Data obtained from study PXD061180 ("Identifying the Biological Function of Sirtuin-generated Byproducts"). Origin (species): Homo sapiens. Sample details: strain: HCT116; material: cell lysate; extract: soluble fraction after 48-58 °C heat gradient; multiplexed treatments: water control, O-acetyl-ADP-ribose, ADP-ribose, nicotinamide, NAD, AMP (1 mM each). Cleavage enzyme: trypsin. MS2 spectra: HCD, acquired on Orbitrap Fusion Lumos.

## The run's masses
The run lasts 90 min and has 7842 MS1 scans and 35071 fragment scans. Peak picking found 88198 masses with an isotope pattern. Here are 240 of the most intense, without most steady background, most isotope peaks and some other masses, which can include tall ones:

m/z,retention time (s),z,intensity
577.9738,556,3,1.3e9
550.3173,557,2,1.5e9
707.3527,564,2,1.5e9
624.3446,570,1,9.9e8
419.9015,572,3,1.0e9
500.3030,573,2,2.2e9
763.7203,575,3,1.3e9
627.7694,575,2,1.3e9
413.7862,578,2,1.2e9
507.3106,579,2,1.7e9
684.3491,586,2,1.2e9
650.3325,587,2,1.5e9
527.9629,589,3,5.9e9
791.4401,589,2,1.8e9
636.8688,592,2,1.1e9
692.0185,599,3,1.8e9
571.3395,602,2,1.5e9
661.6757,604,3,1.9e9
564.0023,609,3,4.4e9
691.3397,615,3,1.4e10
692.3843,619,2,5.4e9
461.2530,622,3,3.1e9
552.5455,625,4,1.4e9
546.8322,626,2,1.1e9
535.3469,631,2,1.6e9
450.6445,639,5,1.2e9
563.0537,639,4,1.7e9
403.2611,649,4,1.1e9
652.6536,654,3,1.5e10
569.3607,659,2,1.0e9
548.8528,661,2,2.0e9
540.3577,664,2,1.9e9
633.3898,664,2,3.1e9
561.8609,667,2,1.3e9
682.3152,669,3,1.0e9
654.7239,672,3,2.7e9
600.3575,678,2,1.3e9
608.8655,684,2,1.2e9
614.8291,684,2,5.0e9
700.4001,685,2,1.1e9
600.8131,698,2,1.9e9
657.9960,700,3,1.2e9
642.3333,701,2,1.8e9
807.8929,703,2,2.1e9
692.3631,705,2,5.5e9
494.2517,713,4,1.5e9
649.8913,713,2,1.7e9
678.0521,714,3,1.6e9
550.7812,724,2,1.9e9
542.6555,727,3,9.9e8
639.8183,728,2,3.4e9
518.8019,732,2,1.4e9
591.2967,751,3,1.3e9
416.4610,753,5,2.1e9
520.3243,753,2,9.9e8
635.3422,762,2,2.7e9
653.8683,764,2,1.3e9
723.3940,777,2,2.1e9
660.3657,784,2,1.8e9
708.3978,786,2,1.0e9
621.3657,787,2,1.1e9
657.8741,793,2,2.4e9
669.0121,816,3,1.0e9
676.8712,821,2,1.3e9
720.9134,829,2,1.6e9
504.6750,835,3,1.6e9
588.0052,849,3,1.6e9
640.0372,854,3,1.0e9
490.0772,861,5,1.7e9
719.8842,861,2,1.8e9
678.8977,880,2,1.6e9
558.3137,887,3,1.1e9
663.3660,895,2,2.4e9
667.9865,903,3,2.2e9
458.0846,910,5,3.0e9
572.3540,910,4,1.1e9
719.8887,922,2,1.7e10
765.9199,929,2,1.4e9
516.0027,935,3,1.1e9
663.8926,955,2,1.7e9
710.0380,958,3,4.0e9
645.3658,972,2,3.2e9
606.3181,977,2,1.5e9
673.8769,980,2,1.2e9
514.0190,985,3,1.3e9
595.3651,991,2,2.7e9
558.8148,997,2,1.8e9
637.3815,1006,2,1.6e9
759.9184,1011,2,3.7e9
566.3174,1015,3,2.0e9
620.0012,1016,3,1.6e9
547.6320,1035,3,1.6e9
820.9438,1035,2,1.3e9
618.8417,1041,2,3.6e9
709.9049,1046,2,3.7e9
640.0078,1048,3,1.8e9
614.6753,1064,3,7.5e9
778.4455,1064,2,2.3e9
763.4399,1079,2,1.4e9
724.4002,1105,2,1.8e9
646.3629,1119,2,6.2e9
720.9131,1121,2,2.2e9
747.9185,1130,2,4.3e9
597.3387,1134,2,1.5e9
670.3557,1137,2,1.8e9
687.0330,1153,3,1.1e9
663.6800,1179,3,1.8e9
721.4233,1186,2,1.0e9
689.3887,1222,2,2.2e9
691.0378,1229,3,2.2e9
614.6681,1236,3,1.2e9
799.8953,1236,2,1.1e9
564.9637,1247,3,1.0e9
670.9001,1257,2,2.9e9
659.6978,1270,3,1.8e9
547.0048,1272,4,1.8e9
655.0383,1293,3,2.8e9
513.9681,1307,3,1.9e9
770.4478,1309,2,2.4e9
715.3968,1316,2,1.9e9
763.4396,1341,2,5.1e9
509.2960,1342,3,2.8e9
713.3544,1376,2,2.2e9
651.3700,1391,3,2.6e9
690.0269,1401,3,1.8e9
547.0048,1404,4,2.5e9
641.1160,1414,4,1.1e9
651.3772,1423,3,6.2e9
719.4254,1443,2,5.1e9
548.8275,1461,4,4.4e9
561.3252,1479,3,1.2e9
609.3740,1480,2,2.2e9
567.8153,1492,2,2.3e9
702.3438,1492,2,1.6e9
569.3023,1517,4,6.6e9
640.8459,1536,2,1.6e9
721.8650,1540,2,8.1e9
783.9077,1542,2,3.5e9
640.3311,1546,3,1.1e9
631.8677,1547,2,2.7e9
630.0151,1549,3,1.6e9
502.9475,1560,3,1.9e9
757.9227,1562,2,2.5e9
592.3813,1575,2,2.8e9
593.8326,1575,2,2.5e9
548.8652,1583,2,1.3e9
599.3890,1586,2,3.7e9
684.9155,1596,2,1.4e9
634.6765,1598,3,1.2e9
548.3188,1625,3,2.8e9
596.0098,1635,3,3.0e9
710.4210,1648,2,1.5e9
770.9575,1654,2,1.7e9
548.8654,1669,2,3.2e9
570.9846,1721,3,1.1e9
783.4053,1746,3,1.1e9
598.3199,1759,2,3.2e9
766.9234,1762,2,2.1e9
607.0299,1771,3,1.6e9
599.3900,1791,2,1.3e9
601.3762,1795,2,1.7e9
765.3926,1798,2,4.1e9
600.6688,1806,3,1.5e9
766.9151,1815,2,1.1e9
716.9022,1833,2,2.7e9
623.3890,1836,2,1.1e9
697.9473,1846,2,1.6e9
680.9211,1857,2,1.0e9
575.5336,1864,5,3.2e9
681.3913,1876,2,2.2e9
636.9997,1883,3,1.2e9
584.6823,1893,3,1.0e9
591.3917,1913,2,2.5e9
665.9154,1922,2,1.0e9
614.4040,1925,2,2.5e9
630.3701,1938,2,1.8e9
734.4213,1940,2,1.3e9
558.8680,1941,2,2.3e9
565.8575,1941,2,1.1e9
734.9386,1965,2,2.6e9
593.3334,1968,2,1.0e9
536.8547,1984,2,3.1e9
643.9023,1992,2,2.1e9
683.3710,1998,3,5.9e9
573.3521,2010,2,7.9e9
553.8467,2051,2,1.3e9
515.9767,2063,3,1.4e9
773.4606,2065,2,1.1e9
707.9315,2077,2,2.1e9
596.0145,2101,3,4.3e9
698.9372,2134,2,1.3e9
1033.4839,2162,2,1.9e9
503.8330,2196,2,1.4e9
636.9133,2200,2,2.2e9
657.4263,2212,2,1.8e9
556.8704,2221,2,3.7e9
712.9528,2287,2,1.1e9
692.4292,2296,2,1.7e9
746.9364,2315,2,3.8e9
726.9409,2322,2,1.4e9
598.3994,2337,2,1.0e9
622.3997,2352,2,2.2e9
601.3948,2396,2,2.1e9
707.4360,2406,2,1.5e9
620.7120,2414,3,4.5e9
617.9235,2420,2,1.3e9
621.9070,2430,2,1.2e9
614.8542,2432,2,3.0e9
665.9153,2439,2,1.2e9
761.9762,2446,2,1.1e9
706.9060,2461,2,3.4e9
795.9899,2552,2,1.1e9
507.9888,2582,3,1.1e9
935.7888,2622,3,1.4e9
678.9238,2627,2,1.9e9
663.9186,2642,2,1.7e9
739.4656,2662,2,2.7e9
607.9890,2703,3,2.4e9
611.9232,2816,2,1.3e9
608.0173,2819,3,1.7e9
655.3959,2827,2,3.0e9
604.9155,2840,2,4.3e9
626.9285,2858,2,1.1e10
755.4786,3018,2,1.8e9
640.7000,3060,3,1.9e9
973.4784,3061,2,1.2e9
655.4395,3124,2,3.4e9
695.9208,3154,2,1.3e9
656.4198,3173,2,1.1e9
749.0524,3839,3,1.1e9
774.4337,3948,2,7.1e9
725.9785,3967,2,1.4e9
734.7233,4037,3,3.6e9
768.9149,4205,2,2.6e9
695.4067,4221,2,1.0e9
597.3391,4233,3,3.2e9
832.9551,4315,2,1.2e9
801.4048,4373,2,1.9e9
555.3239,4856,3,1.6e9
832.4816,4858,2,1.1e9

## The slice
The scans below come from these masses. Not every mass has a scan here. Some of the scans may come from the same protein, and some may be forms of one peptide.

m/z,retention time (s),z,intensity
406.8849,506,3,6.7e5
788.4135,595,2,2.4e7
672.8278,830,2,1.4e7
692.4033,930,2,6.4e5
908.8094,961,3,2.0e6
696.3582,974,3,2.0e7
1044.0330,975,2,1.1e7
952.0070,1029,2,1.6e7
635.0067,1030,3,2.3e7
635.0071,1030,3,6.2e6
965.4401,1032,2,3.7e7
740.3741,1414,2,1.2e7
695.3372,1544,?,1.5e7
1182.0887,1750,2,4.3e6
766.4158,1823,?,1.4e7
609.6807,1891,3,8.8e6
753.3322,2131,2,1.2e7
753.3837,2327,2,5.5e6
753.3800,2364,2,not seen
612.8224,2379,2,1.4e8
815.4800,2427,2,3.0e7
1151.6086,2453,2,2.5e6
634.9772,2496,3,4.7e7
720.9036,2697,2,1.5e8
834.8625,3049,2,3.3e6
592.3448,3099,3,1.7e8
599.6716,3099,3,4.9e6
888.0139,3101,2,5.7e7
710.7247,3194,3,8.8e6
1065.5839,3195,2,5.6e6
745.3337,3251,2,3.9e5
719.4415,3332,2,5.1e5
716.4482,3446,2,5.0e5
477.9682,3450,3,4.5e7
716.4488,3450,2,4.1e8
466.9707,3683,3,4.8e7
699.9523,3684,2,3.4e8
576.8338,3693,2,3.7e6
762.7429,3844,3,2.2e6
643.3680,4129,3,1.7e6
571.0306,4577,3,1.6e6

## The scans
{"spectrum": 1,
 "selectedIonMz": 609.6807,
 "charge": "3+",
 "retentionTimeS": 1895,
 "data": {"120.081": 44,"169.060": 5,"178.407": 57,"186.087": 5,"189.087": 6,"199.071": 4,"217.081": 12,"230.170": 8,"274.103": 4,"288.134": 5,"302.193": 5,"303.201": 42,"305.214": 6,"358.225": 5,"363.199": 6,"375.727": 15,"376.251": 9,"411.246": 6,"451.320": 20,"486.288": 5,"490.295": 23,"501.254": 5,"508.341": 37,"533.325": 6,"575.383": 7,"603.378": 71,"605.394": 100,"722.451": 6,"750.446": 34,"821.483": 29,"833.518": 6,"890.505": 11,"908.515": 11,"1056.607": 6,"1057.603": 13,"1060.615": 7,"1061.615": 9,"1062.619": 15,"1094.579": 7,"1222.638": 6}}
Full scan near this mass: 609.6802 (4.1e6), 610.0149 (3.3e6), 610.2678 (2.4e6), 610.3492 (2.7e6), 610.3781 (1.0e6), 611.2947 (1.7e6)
What it could be: {"[TMTpro]-ANLFASEGQPGK[TMTpro]": 0.99}
Source protein: Ester hydrolase C11orf54 (C11orf54, Q9H0W9)
Fragment matches: 605.394 [y3] | 603.378 [b3] | 120.081 [imm F] | 303.201 [y3(2+)] | 508.341 [y2] | 750.446 [b4] | 821.483 [b5] | 490.295 [b2] | 451.320 [y1] | 217.081 [int. SE] | 908.515 [b6] | 890.505 [b6-H2O] | 376.251 [b1] | 1094.579 [b8] | 575.383 [a3] | 722.451 [a4] | 305.214 [tag ion] | 189.087 [int. SE-CO] | 1222.638 [b9] | 186.087 [int. GQ] | 274.103 [int. SEG] | 199.071 [int. SE-H2O]

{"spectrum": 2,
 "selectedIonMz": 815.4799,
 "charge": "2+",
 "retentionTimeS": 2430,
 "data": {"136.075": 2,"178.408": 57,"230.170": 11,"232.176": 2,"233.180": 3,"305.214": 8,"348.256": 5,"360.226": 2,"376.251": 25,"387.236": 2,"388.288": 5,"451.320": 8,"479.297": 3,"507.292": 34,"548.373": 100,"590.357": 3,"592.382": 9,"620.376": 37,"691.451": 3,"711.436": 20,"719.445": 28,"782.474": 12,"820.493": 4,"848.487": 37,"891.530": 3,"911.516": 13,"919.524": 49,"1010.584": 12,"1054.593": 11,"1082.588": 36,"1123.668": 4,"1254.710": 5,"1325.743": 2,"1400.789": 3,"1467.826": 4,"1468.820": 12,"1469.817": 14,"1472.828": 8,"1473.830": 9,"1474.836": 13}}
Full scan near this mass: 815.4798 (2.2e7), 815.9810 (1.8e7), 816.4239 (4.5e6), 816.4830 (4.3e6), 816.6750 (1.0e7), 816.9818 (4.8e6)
What it could be: {"[TMTpro]-AMIVEAYPK[TMTpro]": 0.99}
Source protein: Trifunctional enzyme subunit beta, mitochondrial (HADHB, P55084)
Fragment matches: 548.373 [y2] | 919.524 [b6] | 848.487 [b5] | 620.376 [b3] | 1082.588 [b7] | 507.292 [b2] | 719.445 [b4] | 376.251 [b1] | 711.436 [y3] | 911.516 [y5] | 1010.584 [y6] | 782.474 [y4] | 1054.593 [a7] | 592.382 [a3] | 305.214 [tag ion] | 451.320 [y1] | 348.256 [a1] | 1254.710 [y8] | 1123.668 [y7] | 820.493 [a5] | 891.530 [a6] | 479.297 [a2] | 691.451 [a4] | 136.075 [imm Y]

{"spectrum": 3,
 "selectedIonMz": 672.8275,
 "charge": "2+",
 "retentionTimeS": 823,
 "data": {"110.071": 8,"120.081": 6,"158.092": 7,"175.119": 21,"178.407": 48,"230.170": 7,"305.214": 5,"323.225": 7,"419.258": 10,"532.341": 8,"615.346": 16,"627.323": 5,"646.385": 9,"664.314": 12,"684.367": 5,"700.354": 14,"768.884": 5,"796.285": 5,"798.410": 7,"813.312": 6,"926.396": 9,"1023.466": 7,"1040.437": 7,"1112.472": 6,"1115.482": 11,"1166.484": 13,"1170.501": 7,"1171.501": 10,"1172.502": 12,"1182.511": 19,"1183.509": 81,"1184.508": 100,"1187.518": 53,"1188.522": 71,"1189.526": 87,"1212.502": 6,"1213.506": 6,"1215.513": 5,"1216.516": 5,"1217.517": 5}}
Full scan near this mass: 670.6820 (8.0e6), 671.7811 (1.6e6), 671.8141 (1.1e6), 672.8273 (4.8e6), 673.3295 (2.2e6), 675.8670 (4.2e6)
What it could be: {"[TMTpro]-NLNC[Carbamidomethyl]C[Carbamidomethyl]GFR": 0.90}
Source protein: Tetraspanin-13 (TSPAN13, O95857)
Fragment matches: 175.119 [y1] | 664.314 [p-NH3(2+)] | 419.258 [b1] | 926.396 [y7] | 646.385 [b3] | 532.341 [b2] | 158.092 [y1-NH3] | 1023.466 [b6] | 120.081 [imm F] | 813.312 [y6] | 796.285 [y6-NH3] | 305.214 [tag ion]

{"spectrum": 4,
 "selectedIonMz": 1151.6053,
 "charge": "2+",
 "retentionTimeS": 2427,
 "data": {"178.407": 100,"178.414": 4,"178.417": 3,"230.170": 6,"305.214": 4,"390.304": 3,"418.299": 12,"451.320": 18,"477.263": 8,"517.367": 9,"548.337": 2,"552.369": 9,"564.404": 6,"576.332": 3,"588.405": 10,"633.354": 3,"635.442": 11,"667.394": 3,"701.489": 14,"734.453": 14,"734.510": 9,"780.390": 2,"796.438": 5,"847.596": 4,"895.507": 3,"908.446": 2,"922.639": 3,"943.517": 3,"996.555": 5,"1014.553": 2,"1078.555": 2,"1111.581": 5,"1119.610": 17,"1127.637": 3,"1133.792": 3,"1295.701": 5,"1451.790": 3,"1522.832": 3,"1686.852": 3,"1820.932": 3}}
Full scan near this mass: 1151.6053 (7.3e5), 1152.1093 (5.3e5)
What it could be: {"[TMTpro]-GDVGM[Oxidation]AGVAIDTVEDTK[TMTpro]": 0.99}
Source protein: Methylmalonyl-CoA mutase, mitochondrial (MMUT, P22033)
Fragment matches: 451.320 [y1] | 1119.610 [p-CH4SO(2+)] | 552.369 [y2] | 477.263 [b2] | 1295.701 [y9] | 796.438 [y4] | 1111.581 [y7] | 996.555 [y6] | 305.214 [tag ion] | 943.517 [b8-CH4SO] | 576.332 [b3] | 633.354 [b4] | 667.394 [y3] | 1451.790 [y11] | 1686.852 [b15-CH4SO] | 895.507 [y5] | 1522.832 [y12] | 1127.637 [b10-CH4SO] | 908.446 [b7] | 548.337 [a3] | 780.390 [b5] | 1014.553 [b9-CH4SO] | 1078.555 [b9]

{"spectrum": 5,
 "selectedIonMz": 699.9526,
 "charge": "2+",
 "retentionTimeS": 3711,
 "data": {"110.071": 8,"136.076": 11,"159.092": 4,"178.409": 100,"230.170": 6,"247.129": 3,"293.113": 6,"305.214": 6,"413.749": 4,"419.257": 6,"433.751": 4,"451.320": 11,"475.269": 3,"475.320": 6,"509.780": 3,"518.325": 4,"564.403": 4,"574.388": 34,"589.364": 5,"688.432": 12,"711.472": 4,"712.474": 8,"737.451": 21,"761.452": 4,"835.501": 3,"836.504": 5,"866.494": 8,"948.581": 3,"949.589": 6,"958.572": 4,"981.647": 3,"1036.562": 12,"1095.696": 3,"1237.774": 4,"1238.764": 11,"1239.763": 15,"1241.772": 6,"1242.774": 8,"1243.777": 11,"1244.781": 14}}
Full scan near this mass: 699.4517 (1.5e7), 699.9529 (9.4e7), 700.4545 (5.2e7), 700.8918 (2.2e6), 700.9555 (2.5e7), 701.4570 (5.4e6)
What it could be: {"[TMTpro]-NVGIFLK[TMTpro]": 0.90}
Source protein: FACT complex subunit SPT16 (SUPT16H, Q9Y5B9)
Fragment matches: 688.432 [b4] | 451.320 [y1] | 419.257 [b1] | 305.214 [tag ion] | 564.403 [y2] | 518.325 [b2] | 711.472 [y3] | 948.581 [b6] | 835.501 [b5]

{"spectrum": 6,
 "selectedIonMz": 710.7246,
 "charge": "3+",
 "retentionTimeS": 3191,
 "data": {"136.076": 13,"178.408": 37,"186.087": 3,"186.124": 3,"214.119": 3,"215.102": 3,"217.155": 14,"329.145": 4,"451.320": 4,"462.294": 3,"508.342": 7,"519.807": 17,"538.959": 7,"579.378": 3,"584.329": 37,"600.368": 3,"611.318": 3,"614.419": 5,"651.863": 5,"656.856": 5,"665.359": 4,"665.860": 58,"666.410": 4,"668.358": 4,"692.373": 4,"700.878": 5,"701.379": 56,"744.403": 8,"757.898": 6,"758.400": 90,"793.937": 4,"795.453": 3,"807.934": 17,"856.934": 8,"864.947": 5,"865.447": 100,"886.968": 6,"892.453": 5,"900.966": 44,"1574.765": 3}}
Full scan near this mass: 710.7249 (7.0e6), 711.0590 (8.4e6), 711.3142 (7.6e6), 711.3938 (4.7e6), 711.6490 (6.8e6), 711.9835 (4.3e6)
What it could be: {"[TMTpro]-K[TMTpro]GEDEYANVDAIVV": 0.99}
Source protein: FACT complex subunit SPT16 (SUPT16H, Q9Y5B9)
Fragment matches: 865.447 [b10(2+)] | 758.400 [b8(2+)] | 665.860 [b6(2+)] | 701.379 [b7(2+)] | 900.966 [b11(2+)] | 584.329 [b5(2+)] | 807.934 [b9(2+)] | 519.807 [b4(2+)] | 217.155 [y2] | 136.076 [imm Y] | 856.934 [b10-NH3(2+)] | 656.856 [b6-H2O(2+)] | 892.453 [b11-NH3(2+)] | 329.145 [int. NVD] | 692.373 [b7-H2O(2+)] | 462.294 [b3(2+)] | 214.119 [int. NV] | 186.124 [int. NV-CO] | 215.102 [int. VD] | 186.087 [int. AN]

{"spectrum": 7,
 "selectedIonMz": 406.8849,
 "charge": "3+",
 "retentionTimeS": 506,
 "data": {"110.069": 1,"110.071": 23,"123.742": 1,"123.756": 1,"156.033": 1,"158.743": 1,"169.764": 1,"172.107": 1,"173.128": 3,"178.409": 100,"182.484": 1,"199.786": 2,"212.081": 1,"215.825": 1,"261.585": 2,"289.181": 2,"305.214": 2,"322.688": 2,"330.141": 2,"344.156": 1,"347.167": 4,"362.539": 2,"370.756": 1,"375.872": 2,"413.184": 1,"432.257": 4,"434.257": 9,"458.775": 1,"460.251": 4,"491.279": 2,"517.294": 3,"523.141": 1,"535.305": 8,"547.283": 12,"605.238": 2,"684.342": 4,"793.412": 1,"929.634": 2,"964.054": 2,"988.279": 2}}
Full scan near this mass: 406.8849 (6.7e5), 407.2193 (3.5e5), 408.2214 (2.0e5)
What it could be: {"[TMTpro]-ETHSIGRD": 0.99}
Source protein: Ester hydrolase C11orf54 (C11orf54, Q9H0W9)
Fragment matches: 110.071 [imm H] | 547.283 [y5] | 434.257 [b1] | 535.305 [b2] | 460.251 [y4] | 347.167 [y3] | 684.342 [y6] | 517.294 [b2-H2O] | 305.214 [tag ion] | 330.141 [y3-NH3]

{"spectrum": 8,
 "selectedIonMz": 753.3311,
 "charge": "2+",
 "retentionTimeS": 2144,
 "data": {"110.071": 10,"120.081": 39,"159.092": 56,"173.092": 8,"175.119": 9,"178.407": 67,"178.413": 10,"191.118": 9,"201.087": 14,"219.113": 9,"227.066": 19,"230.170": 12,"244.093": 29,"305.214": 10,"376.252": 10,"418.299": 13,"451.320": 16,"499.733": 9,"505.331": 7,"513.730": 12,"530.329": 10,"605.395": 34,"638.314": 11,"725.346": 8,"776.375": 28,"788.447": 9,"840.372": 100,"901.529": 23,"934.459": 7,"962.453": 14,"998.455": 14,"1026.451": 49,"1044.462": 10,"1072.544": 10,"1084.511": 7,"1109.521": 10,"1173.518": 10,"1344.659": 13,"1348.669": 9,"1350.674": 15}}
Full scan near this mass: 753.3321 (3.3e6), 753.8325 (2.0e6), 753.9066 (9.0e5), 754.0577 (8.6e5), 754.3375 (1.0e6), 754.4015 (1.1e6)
What it could be: {"[TMTpro]-AM[Oxidation]DSDWFAEN": 0.99}
Source protein: Trifunctional enzyme subunit beta, mitochondrial (HADHB, P55084)
Fragment matches: 840.372 [b5] | 159.092 [imm W] | 1026.451 [b6] | 120.081 [imm F] | 244.093 [y2-H2O] | 776.375 [b5-CH4SO] | 201.087 [int. AE] | 962.453 [b6-CH4SO] | 998.455 [a6] | 638.314 [b3] | 376.252 [b1] | 1109.521 [b7-CH4SO] | 305.214 [tag ion] | 1173.518 [b7] | 191.118 [int. FA-CO] | 219.113 [int. FA] | 173.092 [int. AE-CO] | 725.346 [b4]

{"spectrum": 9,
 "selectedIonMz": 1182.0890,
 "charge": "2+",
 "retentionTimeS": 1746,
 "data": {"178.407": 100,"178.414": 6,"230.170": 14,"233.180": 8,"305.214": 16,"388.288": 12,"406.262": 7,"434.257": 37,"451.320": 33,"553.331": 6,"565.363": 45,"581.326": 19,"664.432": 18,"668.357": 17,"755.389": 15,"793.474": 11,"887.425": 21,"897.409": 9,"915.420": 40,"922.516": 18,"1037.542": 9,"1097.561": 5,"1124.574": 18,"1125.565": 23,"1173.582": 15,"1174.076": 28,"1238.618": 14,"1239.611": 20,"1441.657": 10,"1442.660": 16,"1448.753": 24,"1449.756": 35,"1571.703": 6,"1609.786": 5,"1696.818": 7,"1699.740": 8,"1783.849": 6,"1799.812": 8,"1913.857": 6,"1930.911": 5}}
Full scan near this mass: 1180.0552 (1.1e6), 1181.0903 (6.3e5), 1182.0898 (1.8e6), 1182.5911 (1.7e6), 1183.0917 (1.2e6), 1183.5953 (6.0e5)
What it could be: {"[TMTpro]-EFSSC[Carbamidomethyl]PLNSDEEVNK[TMTpro]": 0.99}
Source protein: Ester hydrolase C11orf54 (C11orf54, Q9H0W9)
Fragment matches: 565.363 [y2] | 915.420 [b5] | 434.257 [b1] | 1449.756 [y10 iso1] | 451.320 [y1] | 1174.076 [p-NH3(2+) iso1] | 1448.753 [y10] | 1125.565 [b7] | 887.425 [a5] | 1239.611 [y8 iso1] | 581.326 [b2] | 664.432 [y3] | 922.516 [y5] | 1124.574 [y7] | 668.357 [b3] | 305.214 [tag ion] | 1442.660 [b10 iso1] | 755.389 [b4] | 1173.582 [p-NH3(2+)] | 1238.618 [y8] | 793.474 [y4] | 1441.657 [b10] | 897.409 [b5-H2O] | 1037.542 [y6] | 1699.740 [b12] | 406.262 [a1] | 553.331 [a2] | 1097.561 [a7]

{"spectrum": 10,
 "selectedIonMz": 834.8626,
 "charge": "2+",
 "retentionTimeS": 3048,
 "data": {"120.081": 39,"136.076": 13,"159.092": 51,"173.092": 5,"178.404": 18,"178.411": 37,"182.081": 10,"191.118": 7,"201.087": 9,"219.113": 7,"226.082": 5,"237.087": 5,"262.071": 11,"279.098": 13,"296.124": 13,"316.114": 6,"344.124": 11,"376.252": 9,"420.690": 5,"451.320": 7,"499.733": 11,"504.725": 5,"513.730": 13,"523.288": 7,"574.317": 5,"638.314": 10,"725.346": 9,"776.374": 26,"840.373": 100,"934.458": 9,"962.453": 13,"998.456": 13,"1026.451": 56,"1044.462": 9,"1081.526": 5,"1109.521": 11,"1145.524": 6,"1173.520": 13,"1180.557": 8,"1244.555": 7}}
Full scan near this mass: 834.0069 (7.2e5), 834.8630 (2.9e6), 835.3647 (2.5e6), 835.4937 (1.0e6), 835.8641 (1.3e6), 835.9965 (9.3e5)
Compared with scan 8, the neutral mass is about 163.06 Da heavier. The peaks in common include that scan's b1, b3, b4, b5, b6 and b7.
What it could be: {"[TMTpro]-AM[Oxidation]DSDWFAENY": 0.99}
Source protein: Trifunctional enzyme subunit beta, mitochondrial (HADHB, P55084)
Fragment matches: 840.373 [b5] | 1026.451 [b6] | 159.092 [imm W] | 120.081 [imm F] | 776.374 [b5-CH4SO] | 136.076 [imm Y] | 279.098 [y2-NH3] | 998.456 [a6] | 296.124 [y2] | 962.453 [b6-CH4SO] | 1173.520 [b7] | 1109.521 [b7-CH4SO] | 182.081 [y1] | 638.314 [b3] | 201.087 [int. AE] | 725.346 [b4] | 376.252 [b1] | 1180.557 [b8-CH4SO] | 191.118 [int. FA-CO] | 523.288 [b2] | 1244.555 [b8] | 219.113 [int. FA] | 1145.524 [a7] | 574.317 [b3-CH4SO] | 173.092 [int. AE-CO]

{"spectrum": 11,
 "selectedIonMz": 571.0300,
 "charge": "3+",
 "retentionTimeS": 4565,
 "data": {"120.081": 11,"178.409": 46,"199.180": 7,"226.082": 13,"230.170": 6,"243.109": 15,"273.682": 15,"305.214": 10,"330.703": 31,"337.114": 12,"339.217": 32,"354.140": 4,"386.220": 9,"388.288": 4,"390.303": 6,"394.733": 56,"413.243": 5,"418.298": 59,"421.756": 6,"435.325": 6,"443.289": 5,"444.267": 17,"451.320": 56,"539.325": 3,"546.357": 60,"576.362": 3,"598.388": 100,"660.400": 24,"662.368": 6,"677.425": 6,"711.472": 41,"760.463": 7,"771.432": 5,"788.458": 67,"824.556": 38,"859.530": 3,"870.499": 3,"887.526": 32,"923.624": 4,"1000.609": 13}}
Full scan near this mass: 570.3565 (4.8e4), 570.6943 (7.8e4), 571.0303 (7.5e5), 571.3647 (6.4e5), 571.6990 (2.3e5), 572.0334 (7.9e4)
What it could be: {"[TMTpro]-LQNQVLLFK[TMTpro]": 0.99}
Source protein: Vacuolar protein sorting-associated protein 8 homolog (VPS8, Q8N3P4)
Fragment matches: 598.388 [y2] | 788.458 [b4] | 546.357 [b2] | 418.298 [b1] | 451.320 [y1] | 711.472 [y3] | 824.556 [y4] | 887.526 [b5] | 660.400 [b3] | 243.109 [int. QN] | 1000.609 [b6] | 120.081 [imm F] | 305.214 [tag ion] | 760.463 [a4] | 390.303 [a1] | 771.432 [b4-NH3] | 923.624 [y5] | 859.530 [a5] | 870.499 [b5-NH3]

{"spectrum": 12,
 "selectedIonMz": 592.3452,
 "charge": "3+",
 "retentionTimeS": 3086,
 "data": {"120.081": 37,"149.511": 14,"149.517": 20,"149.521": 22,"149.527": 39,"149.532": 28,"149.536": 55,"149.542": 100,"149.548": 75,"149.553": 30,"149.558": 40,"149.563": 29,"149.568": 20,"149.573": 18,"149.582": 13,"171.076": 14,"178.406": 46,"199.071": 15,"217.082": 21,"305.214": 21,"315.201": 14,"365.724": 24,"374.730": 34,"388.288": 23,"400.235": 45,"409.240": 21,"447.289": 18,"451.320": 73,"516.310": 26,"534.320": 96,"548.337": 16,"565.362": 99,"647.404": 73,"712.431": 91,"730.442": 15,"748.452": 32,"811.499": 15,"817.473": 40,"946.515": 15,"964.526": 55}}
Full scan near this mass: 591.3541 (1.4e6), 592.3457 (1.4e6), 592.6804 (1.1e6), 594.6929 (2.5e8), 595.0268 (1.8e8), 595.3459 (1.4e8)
What it could be: {"[TMTpro]-AASITSEVFNK[TMTpro]": 0.99}
Source protein: FACT complex subunit SPT16 (SUPT16H, Q9Y5B9)
Fragment matches: 565.362 [y2] | 534.320 [b3] | 712.431 [y3] | 647.404 [b4] | 451.320 [y1] | 964.526 [b7] | 817.473 [b6-H2O] | 120.081 [imm F] | 748.452 [b5] | 516.310 [b3-H2O] | 305.214 [tag ion] | 217.082 [int. SE] | 447.289 [b2] | 548.337 [y2-NH3] | 811.499 [y4] | 730.442 [b5-H2O] | 946.515 [b7-H2O] | 199.071 [int. SE-H2O]

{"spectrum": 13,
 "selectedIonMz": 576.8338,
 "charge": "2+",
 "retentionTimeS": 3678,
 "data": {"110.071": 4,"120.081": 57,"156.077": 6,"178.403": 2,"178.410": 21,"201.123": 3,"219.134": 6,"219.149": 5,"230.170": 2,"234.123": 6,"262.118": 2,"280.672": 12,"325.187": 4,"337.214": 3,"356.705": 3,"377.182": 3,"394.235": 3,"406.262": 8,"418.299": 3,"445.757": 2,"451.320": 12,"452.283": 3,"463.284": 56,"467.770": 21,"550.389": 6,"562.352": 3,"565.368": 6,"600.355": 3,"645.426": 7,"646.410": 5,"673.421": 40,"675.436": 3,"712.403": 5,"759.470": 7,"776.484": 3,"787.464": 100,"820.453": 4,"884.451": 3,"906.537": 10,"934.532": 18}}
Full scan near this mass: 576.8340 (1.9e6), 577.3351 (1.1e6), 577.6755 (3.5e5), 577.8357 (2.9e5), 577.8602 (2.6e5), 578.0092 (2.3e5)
What it could be: {"[TMTpro]-TGPLNFVT": 0.99}
Source protein: Ester hydrolase C11orf54 (C11orf54, Q9H0W9)
Fragment matches: 787.464 [b5] | 120.081 [imm F] | 463.284 [b2] | 673.421 [b4] | 934.532 [b6] | 906.537 [a6] | 406.262 [b1] | 759.470 [a5] | 645.426 [a4] | 234.123 [int. NF-CO] | 219.134 [y2] | 325.187 [int. PLN] | 201.123 [y2-H2O] | 262.118 [int. NF]

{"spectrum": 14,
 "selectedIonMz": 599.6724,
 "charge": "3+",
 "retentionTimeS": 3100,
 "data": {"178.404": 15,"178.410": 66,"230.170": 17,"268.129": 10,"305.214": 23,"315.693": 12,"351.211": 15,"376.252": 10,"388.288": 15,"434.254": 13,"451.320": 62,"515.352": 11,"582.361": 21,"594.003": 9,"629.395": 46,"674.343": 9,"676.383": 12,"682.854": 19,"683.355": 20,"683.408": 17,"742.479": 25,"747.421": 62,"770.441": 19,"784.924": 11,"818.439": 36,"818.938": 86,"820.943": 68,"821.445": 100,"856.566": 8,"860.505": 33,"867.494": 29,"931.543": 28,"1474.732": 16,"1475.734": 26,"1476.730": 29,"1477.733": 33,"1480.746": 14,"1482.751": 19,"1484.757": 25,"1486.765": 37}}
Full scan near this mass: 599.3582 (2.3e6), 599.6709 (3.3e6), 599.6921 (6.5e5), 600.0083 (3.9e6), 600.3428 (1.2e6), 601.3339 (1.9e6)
What it could be: unidentified

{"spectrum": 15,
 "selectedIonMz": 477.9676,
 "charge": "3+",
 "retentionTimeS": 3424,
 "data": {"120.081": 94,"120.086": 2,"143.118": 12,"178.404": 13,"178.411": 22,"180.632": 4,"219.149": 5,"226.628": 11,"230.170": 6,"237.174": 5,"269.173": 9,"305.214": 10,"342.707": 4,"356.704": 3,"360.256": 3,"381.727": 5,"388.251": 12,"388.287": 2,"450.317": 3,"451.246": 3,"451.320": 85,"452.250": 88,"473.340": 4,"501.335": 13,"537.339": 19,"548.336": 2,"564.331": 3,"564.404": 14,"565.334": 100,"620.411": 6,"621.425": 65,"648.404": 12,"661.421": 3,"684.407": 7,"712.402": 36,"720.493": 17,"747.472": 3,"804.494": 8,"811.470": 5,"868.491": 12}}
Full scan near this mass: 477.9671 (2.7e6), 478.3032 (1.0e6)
What it could be: {"[TMTpro]-M[Oxidation]IFVGIK[TMTpro]": 0.99}
Source protein: Cytochrome c (CYCS, P99999)
Fragment matches: 565.334 [b2] | 120.081 [imm F] | 452.250 [b1] | 451.320 [y1] | 621.425 [y3] | 712.402 [b3] | 537.339 [a2] | 720.493 [y4] | 564.404 [y2] | 501.335 [b2-CH4SO] | 648.404 [b3-CH4SO] | 868.491 [b5] | 305.214 [tag ion] | 804.494 [b5-CH4SO] | 684.407 [a3] | 811.470 [b4] | 747.472 [b4-CH4SO]

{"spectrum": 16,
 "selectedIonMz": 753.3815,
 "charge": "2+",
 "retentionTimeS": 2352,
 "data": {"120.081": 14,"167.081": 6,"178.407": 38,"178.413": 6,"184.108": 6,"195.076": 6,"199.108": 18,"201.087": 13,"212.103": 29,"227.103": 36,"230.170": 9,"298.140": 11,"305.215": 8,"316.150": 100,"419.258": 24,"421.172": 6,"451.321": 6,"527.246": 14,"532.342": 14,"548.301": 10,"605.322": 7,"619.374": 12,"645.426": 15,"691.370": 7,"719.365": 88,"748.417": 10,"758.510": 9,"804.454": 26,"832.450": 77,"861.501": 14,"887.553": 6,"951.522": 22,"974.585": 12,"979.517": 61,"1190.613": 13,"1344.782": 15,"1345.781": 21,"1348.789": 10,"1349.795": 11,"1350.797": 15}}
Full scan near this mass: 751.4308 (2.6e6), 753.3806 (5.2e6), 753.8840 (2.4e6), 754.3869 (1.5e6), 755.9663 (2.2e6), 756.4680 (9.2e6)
What it could be: {"[TMTpro]-NEGNIFPNPEA": 0.99}
Source protein: FACT complex subunit SPT16 (SUPT16H, Q9Y5B9)
Fragment matches: 316.150 [y3] | 719.365 [b4] | 832.450 [b5] | 979.517 [b6] | 227.103 [int. PE] | 212.103 [int. PN] | 804.454 [a5] | 419.258 [b1] | 951.522 [a6] | 199.108 [int. PE-CO] | 120.081 [imm F] | 527.246 [y5] | 1190.613 [b8] | 201.087 [y2-H2O] | 298.140 [y3-H2O] | 548.301 [b2] | 305.215 [tag ion] | 691.370 [a4] | 605.322 [b3] | 184.108 [int. PN-CO]

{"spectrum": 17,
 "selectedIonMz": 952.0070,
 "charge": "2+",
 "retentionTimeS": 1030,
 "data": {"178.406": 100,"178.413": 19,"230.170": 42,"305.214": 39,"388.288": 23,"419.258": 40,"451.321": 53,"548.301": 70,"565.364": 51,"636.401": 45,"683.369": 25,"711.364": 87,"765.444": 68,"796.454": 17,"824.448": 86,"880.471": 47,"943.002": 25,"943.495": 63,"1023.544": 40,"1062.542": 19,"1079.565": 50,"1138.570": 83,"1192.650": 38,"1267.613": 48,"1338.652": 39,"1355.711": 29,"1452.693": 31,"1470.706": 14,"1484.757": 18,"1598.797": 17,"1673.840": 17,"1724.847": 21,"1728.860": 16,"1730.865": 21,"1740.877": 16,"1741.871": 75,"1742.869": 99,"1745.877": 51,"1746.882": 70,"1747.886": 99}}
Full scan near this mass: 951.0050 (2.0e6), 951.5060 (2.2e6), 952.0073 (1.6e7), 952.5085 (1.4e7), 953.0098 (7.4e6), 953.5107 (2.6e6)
What it could be: {"[TMTpro]-NEYLQADEANK[TMTpro]": 0.99}
Source protein: E3 ubiquitin-protein ligase RNF14 (RNF14, Q9UBS8)
Fragment matches: 711.364 [b3] | 824.448 [b4] | 1138.570 [b7] | 548.301 [b2] | 765.444 [y4] | 943.495 [p-NH3(2+)] | 451.321 [y1] | 565.364 [y2] | 1079.565 [y7] | 1267.613 [b8] | 880.471 [y5] | 636.401 [y3] | 1023.544 [b6] | 419.258 [b1] | 1338.652 [b9] | 305.214 [tag ion] | 1192.650 [y8] | 1452.693 [b10] | 1355.711 [y9] | 943.002 [p-H2O(2+)] | 683.369 [a3] | 1062.542 [y7-NH3] | 1484.757 [y10] | 796.454 [a4]

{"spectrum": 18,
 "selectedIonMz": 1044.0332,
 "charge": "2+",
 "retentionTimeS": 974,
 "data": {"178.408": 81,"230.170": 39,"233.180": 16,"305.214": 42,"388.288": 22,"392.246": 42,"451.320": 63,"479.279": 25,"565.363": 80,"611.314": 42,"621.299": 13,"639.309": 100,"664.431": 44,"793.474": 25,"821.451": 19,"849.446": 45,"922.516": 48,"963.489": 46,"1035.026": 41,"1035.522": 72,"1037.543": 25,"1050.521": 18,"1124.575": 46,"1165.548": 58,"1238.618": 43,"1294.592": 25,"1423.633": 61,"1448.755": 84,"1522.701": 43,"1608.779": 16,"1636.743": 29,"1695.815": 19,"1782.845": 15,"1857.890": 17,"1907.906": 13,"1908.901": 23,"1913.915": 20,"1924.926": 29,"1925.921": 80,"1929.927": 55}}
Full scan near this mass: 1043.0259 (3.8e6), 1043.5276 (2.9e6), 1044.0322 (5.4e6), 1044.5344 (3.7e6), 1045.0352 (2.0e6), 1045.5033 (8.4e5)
Relative to scan 9, the neutral mass is about 276.11 Da lighter. The peaks in common include scan 9's y2, y3, y4, y5, y6, y7, y8 and y10. Moved by the same mass: scan 9's b3 to 392.246 (b1 here), b4 to 479.279 (b2 here), b5 to 639.309 (b3 here), b7 to 849.446 (b5 here), b10 to 1165.548 (b8 here).
What it could be: {"[TMTpro]-SSC[Carbamidomethyl]PLNSDEEVNK[TMTpro]": 0.99}
Source protein: Ester hydrolase C11orf54 (C11orf54, Q9H0W9)
Fragment matches: 639.309 [b3] | 1448.755 [y10] | 565.363 [y2] | 1035.522 [p-NH3(2+)] | 451.320 [y1] | 1423.633 [b10] | 1165.548 [b8] | 922.516 [y5] | 1124.575 [y7] | 963.489 [b6] | 849.446 [b5] | 664.431 [y3] | 1522.701 [b11] | 1238.618 [y8] | 392.246 [b1] | 611.314 [a3] | 305.214 [tag ion] | 1035.026 [p-H2O(2+)] | 1636.743 [b12] | 1294.592 [b9] | 793.474 [y4] | 479.279 [b2] | 1037.543 [y6] | 1695.815 [y12] | 821.451 [a5] | 1050.521 [b7] | 1608.779 [y11] | 621.299 [b3-H2O]

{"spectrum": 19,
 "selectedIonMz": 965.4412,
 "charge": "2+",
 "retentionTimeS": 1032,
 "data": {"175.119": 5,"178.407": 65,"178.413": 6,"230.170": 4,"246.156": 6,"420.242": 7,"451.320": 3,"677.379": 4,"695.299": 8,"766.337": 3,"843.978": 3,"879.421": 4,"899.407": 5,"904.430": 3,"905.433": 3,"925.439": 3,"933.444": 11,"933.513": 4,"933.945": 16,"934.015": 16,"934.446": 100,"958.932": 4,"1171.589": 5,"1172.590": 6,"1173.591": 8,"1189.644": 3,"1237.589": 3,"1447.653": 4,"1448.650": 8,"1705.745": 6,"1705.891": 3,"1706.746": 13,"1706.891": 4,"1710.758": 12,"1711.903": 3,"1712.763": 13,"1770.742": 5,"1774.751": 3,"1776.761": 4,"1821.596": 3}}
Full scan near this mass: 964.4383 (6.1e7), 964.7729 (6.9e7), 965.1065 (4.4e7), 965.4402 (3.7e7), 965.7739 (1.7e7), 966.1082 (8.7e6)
What it could be: {"[TMTpro]-DC[Carbamidomethyl]DALM[Oxidation]AGC[Carbamidomethyl]IQEAR": 0.90}
Source protein: Cyclin-dependent kinase inhibitor 1 (CDKN1A, P38936)
Fragment matches: 933.945 [p-CH4SO(2+) iso1] | 933.444 [p-CH4SO(2+)] | 695.299 [b3] | 1173.591 [y11-CH4SO iso2] | 420.242 [b1] | 1172.590 [y11-CH4SO iso1] | 246.156 [y2] | 1171.589 [y11-CH4SO] | 175.119 [y1] | 879.421 [b5] | 905.433 [y8 iso1] | 904.430 [y8] | 766.337 [b4]

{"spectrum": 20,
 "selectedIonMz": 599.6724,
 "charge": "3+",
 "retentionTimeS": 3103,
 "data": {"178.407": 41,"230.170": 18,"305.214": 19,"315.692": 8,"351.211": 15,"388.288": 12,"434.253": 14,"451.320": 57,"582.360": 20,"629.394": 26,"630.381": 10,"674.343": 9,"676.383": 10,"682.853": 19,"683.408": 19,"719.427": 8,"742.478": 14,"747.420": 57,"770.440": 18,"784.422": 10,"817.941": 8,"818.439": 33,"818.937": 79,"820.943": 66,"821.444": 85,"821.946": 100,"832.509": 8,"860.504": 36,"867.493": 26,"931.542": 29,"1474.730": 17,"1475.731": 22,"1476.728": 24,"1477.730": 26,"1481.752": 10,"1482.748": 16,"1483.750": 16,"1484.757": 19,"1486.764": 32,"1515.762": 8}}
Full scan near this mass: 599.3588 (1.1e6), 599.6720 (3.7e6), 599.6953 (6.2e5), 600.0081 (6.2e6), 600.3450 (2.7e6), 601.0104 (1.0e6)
What it could be: {"[TMTpro]-AASITSEVFNK[TMTpro] with a sodium ion in place of a proton (+21.982 Da); the site is not settled": 0.30, "[TMTpro]-AFRHNSALQRHR": 0.10}
Source protein: FACT complex subunit SPT16 (SUPT16H, Q9Y5B9), if the peptide is right
Fragment matches for the leading candidate: 451.320 [y1] | 629.394 [b4-H2O] | 305.214 [tag ion]

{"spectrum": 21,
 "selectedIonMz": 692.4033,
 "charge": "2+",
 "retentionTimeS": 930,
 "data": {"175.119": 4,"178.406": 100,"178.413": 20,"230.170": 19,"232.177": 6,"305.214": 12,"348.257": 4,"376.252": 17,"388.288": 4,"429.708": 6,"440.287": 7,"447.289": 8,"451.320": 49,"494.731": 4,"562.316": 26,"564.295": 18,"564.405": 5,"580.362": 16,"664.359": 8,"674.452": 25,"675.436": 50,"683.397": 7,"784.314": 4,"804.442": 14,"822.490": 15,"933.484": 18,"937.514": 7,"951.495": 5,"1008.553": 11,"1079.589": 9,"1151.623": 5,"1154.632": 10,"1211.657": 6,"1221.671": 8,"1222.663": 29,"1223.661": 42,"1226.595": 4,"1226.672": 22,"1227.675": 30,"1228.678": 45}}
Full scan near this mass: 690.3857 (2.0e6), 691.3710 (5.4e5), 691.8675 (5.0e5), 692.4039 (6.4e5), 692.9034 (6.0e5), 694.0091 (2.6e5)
What it could be: {"[TMTpro]-AADEIEK[TMTpro]": 0.95}
Source protein: Ubiquitin thioesterase otulin (OTULIN, Q96BN8)
Fragment matches: 675.436 [y3-H2O] | 451.320 [y1] | 562.316 [b3] | 933.484 [b6] | 376.252 [b1] | 580.362 [y2] | 822.490 [y4] | 804.442 [b5] | 305.214 [tag ion] | 1008.553 [y6] | 447.289 [b2] | 937.514 [y5] | 683.397 [p-H2O(2+)] | 348.257 [a1]

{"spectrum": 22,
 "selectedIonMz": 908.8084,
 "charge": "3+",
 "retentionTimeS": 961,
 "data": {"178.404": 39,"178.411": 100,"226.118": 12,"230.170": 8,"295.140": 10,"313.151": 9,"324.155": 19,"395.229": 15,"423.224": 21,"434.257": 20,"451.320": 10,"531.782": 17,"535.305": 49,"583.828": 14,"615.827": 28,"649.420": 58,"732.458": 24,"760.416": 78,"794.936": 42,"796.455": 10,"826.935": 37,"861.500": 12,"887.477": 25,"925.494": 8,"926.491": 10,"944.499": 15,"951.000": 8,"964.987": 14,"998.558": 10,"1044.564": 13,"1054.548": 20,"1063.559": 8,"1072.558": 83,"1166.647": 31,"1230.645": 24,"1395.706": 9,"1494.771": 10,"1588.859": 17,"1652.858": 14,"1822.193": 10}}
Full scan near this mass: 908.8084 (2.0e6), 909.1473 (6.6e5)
What it could be: {"[TMTpro]-ETPQPSQPPEVPAHEM[Oxidation]PTK[TMTpro]": 0.99}
Source protein: Centrosomal protein of 170 kDa protein B (CEP170B, Q9Y4F5)
Fragment matches: 1072.558 [b7] | 760.416 [b4] | 649.420 [y3] | 535.305 [b2] | 794.936 [y12-CH4SO(2+)] | 826.935 [y12(2+)] | 1166.647 [y8-CH4SO] | 615.827 [y8(2+)] | 887.477 [p-CH4SO(3+)] | 732.458 [y4-CH4SO] | 1230.645 [y8] | 423.224 [int. PPEV] | 1054.548 [b7-H2O] | 434.257 [b1] | 324.155 [int. PPE] | 1588.859 [y12-CH4SO] | 531.782 [y6(2+)] | 944.499 [b6] | 583.828 [y8-CH4SO(2+)] | 1652.858 [y12] | 964.987 [b15(2+)] | 1044.564 [a7] | 226.118 [int. PQ] | 861.500 [y5-CH4SO] | 295.140 [int. QPS-H2O] | 998.558 [y6-CH4SO] | 796.455 [y4] | 926.491 [b6-H2O] | 1494.771 [b11] | 451.320 [y1] | 1395.706 [b10] | 313.151 [int. QPS] | 925.494 [y5]

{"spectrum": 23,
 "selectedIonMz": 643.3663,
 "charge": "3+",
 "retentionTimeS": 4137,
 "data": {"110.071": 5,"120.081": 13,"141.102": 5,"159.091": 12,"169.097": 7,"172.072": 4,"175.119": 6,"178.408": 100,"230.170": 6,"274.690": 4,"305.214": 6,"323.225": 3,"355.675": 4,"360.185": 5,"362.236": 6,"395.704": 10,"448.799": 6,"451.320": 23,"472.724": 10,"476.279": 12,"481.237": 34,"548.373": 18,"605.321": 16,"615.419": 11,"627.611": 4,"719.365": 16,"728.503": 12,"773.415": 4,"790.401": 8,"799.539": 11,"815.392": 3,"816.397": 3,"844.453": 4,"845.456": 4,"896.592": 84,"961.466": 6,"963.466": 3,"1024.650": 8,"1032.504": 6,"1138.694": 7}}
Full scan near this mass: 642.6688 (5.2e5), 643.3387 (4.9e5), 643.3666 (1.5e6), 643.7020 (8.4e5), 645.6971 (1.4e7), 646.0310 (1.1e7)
What it could be: {"[TMTpro]-GNENANGAPAITLLIR": 0.99}
Source protein: FACT complex subunit SPT16 (SUPT16H, Q9Y5B9)
Fragment matches: 896.592 [y8] | 605.321 [b3] | 719.365 [b4] | 476.279 [b2] | 728.503 [y6] | 799.539 [y7] | 615.419 [y5] | 790.401 [b5] | 1024.650 [y10] | 1138.694 [y11] | 169.097 [int. AP] | 1032.504 [b8] | 448.799 [y8(2+)] | 961.466 [b7] | 305.214 [tag ion] | 362.236 [b1] | 175.119 [y1] | 141.102 [int. AP-CO] | 172.072 [int. NG]

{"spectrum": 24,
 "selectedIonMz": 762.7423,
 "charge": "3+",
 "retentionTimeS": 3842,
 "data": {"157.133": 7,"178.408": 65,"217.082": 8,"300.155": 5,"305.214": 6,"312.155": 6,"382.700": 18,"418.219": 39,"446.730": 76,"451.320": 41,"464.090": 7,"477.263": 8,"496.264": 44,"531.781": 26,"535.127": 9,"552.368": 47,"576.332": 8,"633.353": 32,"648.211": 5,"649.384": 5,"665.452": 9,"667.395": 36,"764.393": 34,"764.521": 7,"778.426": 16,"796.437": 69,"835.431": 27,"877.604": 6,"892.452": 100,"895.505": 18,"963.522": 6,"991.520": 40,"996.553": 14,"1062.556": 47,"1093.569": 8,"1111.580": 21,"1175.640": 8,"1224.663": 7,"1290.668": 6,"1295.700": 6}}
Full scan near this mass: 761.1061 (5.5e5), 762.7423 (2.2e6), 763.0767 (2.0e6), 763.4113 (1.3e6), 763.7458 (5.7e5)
Against scan 4, the neutral mass is about 15.99 Da lighter. Recurring here: scan 4's y1, y2, y3, y4, y5, y6, y7 and y9. Shifted by that mass: that scan's b5 to 764.393, b7 to 892.452, b9 to 1062.556.
What it could be: {"[TMTpro]-GDVGMAGVAIDTVEDTK[TMTpro]": 0.99}
Source protein: Methylmalonyl-CoA mutase, mitochondrial (MMUT, P22033)
Fragment matches: 892.452 [b7] | 796.437 [y4] | 552.368 [y2] | 1062.556 [b9] | 451.320 [y1] | 991.520 [b8] | 667.395 [y3] | 764.393 [b5] | 633.353 [b4] | 835.431 [b6] | 1111.580 [y7] | 895.505 [y5] | 778.426 [y4-H2O] | 996.553 [y6] | 1175.640 [b10] | 576.332 [b3] | 217.082 [int. DT] | 1093.569 [y7-H2O] | 477.263 [b2] | 1224.663 [y8] | 1295.700 [y9] | 1290.668 [b11] | 963.522 [a8] | 305.214 [tag ion] | 649.384 [y3-H2O] | 300.155 [int. AID]

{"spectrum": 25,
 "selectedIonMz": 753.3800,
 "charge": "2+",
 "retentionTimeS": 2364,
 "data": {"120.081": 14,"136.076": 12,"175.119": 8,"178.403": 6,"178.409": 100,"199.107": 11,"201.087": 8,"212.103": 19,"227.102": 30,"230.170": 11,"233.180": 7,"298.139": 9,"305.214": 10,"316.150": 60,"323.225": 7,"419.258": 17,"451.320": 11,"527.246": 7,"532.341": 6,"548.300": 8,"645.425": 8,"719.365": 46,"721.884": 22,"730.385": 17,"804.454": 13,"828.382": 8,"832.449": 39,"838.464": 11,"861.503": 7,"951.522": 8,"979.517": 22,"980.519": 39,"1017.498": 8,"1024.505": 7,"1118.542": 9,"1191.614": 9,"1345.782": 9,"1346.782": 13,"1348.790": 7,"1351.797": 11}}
Same precursor as scan 16 and at about the same time. The peaks in common include that scan's b1, b2, b4, b5, b6, y3 and y5.
What it could be: {"[TMTpro]-NEGNIFPNPEA": 0.99}
Source protein: FACT complex subunit SPT16 (SUPT16H, Q9Y5B9)
Fragment matches: 316.150 [y3] | 719.365 [b4] | 832.449 [b5] | 979.517 [b6] | 419.258 [b1] | 120.081 [imm F] | 804.454 [a5] | 305.214 [tag ion] | 298.139 [y3-H2O] | 548.300 [b2] | 201.087 [y2-H2O] | 951.522 [a6] | 527.246 [y5]

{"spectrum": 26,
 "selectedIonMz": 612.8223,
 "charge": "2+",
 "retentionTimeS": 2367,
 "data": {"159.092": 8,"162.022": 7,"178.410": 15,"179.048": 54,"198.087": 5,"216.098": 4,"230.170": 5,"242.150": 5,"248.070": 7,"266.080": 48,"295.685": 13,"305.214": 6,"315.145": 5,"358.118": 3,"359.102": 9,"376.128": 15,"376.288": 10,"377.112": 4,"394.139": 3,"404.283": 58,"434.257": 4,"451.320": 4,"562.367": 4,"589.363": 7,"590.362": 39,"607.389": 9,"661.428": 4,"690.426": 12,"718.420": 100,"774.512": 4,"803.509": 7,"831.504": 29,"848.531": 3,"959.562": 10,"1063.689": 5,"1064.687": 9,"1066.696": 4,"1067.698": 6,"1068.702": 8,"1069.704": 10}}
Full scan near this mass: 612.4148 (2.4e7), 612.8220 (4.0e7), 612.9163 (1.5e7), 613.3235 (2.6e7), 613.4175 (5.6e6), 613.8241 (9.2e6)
What it could be: {"[TMTpro]-VWQIQSC[Carbamidomethyl]": 0.99}
Source protein: ADP-ribosylation factor-like protein 3 (ARL3, P36405)
Fragment matches: 718.420 [b3] | 404.283 [b1] | 179.048 [y1] | 266.080 [y2] | 590.362 [b2] | 831.504 [b4] | 376.128 [y3-H2O] | 690.426 [a3] | 959.562 [b5] | 376.288 [a1] | 159.092 [imm W] | 803.509 [a4] | 248.070 [y2-H2O] | 305.214 [tag ion] | 242.150 [int. QI] | 315.145 [int. WQ] | 198.087 [int. QS-H2O] | 377.112 [y3-NH3] | 562.367 [a2] | 216.098 [int. QS] | 394.139 [y3]

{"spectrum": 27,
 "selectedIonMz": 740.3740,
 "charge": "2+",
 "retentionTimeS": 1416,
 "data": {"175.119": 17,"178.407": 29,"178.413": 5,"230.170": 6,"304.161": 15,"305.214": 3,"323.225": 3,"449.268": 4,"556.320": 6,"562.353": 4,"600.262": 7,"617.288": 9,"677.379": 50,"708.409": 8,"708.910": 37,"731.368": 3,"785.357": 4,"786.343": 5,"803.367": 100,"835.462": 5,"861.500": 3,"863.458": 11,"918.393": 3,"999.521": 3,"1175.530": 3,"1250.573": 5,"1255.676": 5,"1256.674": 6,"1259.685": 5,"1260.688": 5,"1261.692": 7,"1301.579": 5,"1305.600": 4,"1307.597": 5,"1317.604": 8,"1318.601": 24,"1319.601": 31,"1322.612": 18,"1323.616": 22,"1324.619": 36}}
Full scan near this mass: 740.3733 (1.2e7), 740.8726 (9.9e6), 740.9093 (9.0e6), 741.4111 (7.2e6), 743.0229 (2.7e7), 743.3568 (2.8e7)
What it could be: {"[TMTpro]-GSLDWPSEER": 0.99}
Source protein: Centrosomal protein of 170 kDa protein B (CEP170B, Q9Y4F5)
Fragment matches: 803.367 [y6] | 677.379 [b4] | 175.119 [y1] | 304.161 [y2] | 863.458 [b5] | 617.288 [y5] | 600.262 [y5-NH3] | 835.462 [a5] | 786.343 [y6-NH3] | 562.353 [b3] | 785.357 [y6-H2O] | 449.268 [b2] | 918.393 [y7] | 731.368 [p-H2O(2+)] | 305.214 [tag ion]

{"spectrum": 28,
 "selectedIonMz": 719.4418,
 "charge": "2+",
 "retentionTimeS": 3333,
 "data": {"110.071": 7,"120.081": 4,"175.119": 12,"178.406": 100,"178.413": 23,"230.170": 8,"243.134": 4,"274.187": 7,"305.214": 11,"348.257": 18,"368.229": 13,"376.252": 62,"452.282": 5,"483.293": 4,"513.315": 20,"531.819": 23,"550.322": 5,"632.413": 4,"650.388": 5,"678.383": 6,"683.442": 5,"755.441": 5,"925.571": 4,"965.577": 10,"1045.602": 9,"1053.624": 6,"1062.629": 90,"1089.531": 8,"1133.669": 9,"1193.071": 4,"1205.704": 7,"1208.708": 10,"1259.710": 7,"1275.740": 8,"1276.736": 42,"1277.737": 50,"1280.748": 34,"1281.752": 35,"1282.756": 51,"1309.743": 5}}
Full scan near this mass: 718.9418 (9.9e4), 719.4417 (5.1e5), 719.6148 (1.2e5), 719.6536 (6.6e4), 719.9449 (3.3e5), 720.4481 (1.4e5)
What it could be: {"[TMTpro]-APPLLEGAPLR": 0.99}
Source protein: Transcription initiation factor TFIID subunit 6 (TAF6, P49848)
Fragment matches: 1062.629 [y10] | 376.252 [b1] | 531.819 [y10(2+)] | 513.315 [y5] | 348.257 [a1] | 368.229 [y3-NH3] | 175.119 [y1] | 305.214 [tag ion] | 965.577 [y9] | 1045.602 [y10-NH3] | 1053.624 [b8] | 683.442 [b4] | 755.441 [y7] | 550.322 [int. PPLLE] | 925.571 [b6] | 483.293 [y9(2+)]

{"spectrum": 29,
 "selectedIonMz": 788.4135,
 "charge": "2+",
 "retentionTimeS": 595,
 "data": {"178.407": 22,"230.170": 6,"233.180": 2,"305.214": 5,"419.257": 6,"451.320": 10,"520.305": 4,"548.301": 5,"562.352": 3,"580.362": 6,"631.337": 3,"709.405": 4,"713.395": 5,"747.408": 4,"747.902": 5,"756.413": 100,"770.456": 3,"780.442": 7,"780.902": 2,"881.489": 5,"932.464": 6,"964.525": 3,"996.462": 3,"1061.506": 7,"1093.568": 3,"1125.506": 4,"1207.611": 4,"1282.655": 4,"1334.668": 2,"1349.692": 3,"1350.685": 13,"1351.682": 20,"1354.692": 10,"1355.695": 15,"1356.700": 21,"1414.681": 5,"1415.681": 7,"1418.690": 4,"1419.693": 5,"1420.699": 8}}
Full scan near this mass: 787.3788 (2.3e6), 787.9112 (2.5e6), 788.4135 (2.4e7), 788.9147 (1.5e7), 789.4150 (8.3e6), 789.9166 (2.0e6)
What it could be: {"[TMTpro]-NEM[Oxidation]TAEEK[TMTpro]": 0.99}
Source protein: FACT complex subunit SPT16 (SUPT16H, Q9Y5B9)
Fragment matches: 756.413 [p-CH4SO(2+)] | 451.320 [y1] | 780.442 [y4] | 1061.506 [b7-CH4SO] | 932.464 [b6-CH4SO] | 419.257 [b1] | 580.362 [y2] | 548.301 [b2] | 881.489 [y5] | 305.214 [tag ion] | 709.405 [y3] | 520.305 [a2] | 1125.506 [b7] | 562.352 [y2-H2O] | 1093.568 [y7-CH4SO] | 996.462 [b6] | 964.525 [y6-CH4SO] | 631.337 [b3-CH4SO]

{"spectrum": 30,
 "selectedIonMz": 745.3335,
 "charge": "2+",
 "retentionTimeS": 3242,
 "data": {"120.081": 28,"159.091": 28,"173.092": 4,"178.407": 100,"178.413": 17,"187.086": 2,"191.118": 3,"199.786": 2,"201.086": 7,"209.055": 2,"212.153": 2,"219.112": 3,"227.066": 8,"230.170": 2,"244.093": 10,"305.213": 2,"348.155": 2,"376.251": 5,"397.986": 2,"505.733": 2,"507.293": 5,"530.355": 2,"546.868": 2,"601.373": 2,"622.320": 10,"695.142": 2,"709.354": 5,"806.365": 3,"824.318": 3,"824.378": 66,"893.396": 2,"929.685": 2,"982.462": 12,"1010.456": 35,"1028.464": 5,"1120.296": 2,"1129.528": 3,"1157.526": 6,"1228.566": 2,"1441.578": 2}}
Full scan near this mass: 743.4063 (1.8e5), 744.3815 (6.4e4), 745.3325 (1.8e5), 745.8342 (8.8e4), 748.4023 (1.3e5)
Compared with scan 8, the neutral mass is about 16.00 Da lighter. The peaks in common include scan 8's b1. Shifted by that mass: that scan's b3 to 622.320, b4 to 709.354, b5 to 824.378, b6 to 1010.456, b7 to 1157.526.
What it could be: {"[TMTpro]-AMDSDWFAEN": 0.99}
Source protein: Trifunctional enzyme subunit beta, mitochondrial (HADHB, P55084)
Fragment matches: 824.378 [b5] | 1010.456 [b6] | 120.081 [imm F] | 159.091 [imm W] | 982.462 [a6] | 244.093 [y2-H2O] | 622.320 [b3] | 201.086 [int. AE] | 1157.526 [b7] | 376.251 [b1] | 709.354 [b4] | 507.293 [b2] | 173.092 [int. AE-CO] | 219.112 [int. FA] | 806.365 [b5-H2O] | 191.118 [int. FA-CO] | 1129.528 [a7] | 348.155 [int. FAE] | 1228.566 [b8] | 305.213 [tag ion]

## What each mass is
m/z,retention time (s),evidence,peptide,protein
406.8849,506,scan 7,[TMTpro]-ETHSIGRD,C11orf54
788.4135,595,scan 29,[TMTpro]-NEM[Oxidation]TAEEK[TMTpro],SUPT16H
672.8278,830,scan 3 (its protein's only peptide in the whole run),[TMTpro]-NLNC[Carbamidomethyl]C[Carbamidomethyl]GFR,TSPAN13 (rests on one peptide)
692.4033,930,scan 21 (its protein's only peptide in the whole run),[TMTpro]-AADEIEK[TMTpro],OTULIN (rests on one peptide)
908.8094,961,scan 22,[TMTpro]-ETPQPSQPPEVPAHEM[Oxidation]PTK[TMTpro],CEP170B
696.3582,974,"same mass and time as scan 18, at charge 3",[TMTpro]-SSC[Carbamidomethyl]PLNSDEEVNK[TMTpro],C11orf54
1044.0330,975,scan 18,[TMTpro]-SSC[Carbamidomethyl]PLNSDEEVNK[TMTpro],C11orf54
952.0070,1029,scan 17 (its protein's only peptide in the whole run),[TMTpro]-NEYLQADEANK[TMTpro],RNF14 (rests on one peptide)
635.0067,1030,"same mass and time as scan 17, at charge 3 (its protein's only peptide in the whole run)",[TMTpro]-NEYLQADEANK[TMTpro],RNF14 (rests on one peptide)
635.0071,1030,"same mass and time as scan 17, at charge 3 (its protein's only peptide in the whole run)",[TMTpro]-NEYLQADEANK[TMTpro],RNF14 (rests on one peptide)
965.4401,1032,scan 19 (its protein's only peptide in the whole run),[TMTpro]-DC[Carbamidomethyl]DALM[Oxidation]AGC[Carbamidomethyl]IQEAR,CDKN1A (rests on one peptide)
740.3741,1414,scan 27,[TMTpro]-GSLDWPSEER,CEP170B
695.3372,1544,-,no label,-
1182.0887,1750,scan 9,[TMTpro]-EFSSC[Carbamidomethyl]PLNSDEEVNK[TMTpro],C11orf54
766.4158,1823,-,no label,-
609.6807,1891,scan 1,[TMTpro]-ANLFASEGQPGK[TMTpro],C11orf54
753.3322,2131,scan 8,[TMTpro]-AM[Oxidation]DSDWFAEN,HADHB
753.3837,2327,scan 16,[TMTpro]-NEGNIFPNPEA,SUPT16H
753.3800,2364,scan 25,[TMTpro]-NEGNIFPNPEA,SUPT16H
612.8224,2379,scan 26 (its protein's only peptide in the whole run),[TMTpro]-VWQIQSC[Carbamidomethyl],ARL3 (rests on one peptide)
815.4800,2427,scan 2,[TMTpro]-AMIVEAYPK[TMTpro],HADHB
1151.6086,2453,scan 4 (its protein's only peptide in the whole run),[TMTpro]-GDVGM[Oxidation]AGVAIDTVEDTK[TMTpro],MMUT (rests on one peptide)
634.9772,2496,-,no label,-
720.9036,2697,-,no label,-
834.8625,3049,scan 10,[TMTpro]-AM[Oxidation]DSDWFAENY,HADHB
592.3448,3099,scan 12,[TMTpro]-AASITSEVFNK[TMTpro],SUPT16H
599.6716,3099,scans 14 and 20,"[TMTpro]-AASITSEVFNK[TMTpro] plus a sodium ion in place of a proton (+21.982 Da), site not determined (only a guess)","SUPT16H, if the peptide is right"
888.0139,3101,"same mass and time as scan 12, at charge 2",[TMTpro]-AASITSEVFNK[TMTpro],SUPT16H
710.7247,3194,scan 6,[TMTpro]-K[TMTpro]GEDEYANVDAIVV,SUPT16H
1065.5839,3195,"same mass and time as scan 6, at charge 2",[TMTpro]-K[TMTpro]GEDEYANVDAIVV,SUPT16H
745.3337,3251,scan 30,[TMTpro]-AMDSDWFAEN,HADHB
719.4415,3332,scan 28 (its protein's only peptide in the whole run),[TMTpro]-APPLLEGAPLR,TAF6 (rests on one peptide)
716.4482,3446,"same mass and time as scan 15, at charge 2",[TMTpro]-M[Oxidation]IFVGIK[TMTpro],CYCS
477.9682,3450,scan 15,[TMTpro]-M[Oxidation]IFVGIK[TMTpro],CYCS
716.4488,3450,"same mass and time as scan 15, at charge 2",[TMTpro]-M[Oxidation]IFVGIK[TMTpro],CYCS
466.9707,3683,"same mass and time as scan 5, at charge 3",[TMTpro]-NVGIFLK[TMTpro],SUPT16H
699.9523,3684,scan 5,[TMTpro]-NVGIFLK[TMTpro],SUPT16H
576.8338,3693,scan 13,[TMTpro]-TGPLNFVT,C11orf54
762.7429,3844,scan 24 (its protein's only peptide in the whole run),[TMTpro]-GDVGMAGVAIDTVEDTK[TMTpro],MMUT (rests on one peptide)
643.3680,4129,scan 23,[TMTpro]-GNENANGAPAITLLIR,SUPT16H
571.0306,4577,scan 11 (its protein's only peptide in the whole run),[TMTpro]-LQNQVLLFK[TMTpro],VPS8 (rests on one peptide)

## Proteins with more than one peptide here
- Scans 1, 7, 9, 13 and 18: 5 peptides of Ester hydrolase C11orf54 (C11orf54, Q9H0W9). These scans cover residues 158-169, 179-186, 222-236 and 308-315 of its 315 residues.
- Scans 2, 8, 10 and 30: 3 peptides of Trifunctional enzyme subunit beta, mitochondrial (HADHB, P55084). These scans cover residues 392-402 and 466-474 of its 474 residues.
- Scans 5, 6, 12, 16, 23, 25 and 29: 6 peptides of FACT complex subunit SPT16 (SUPT16H, Q9Y5B9). These scans cover residues 23-36, 93-108, 186-196, 427-433, 466-473 and 582-592 of its 1047 residues. Scan 20 may belong here too.
- Scans 22 and 27: 2 peptides of Centrosomal protein of 170 kDa protein B (CEP170B, Q9Y4F5). These scans cover residues 232-250 and 1039-1048 of its 1589 residues.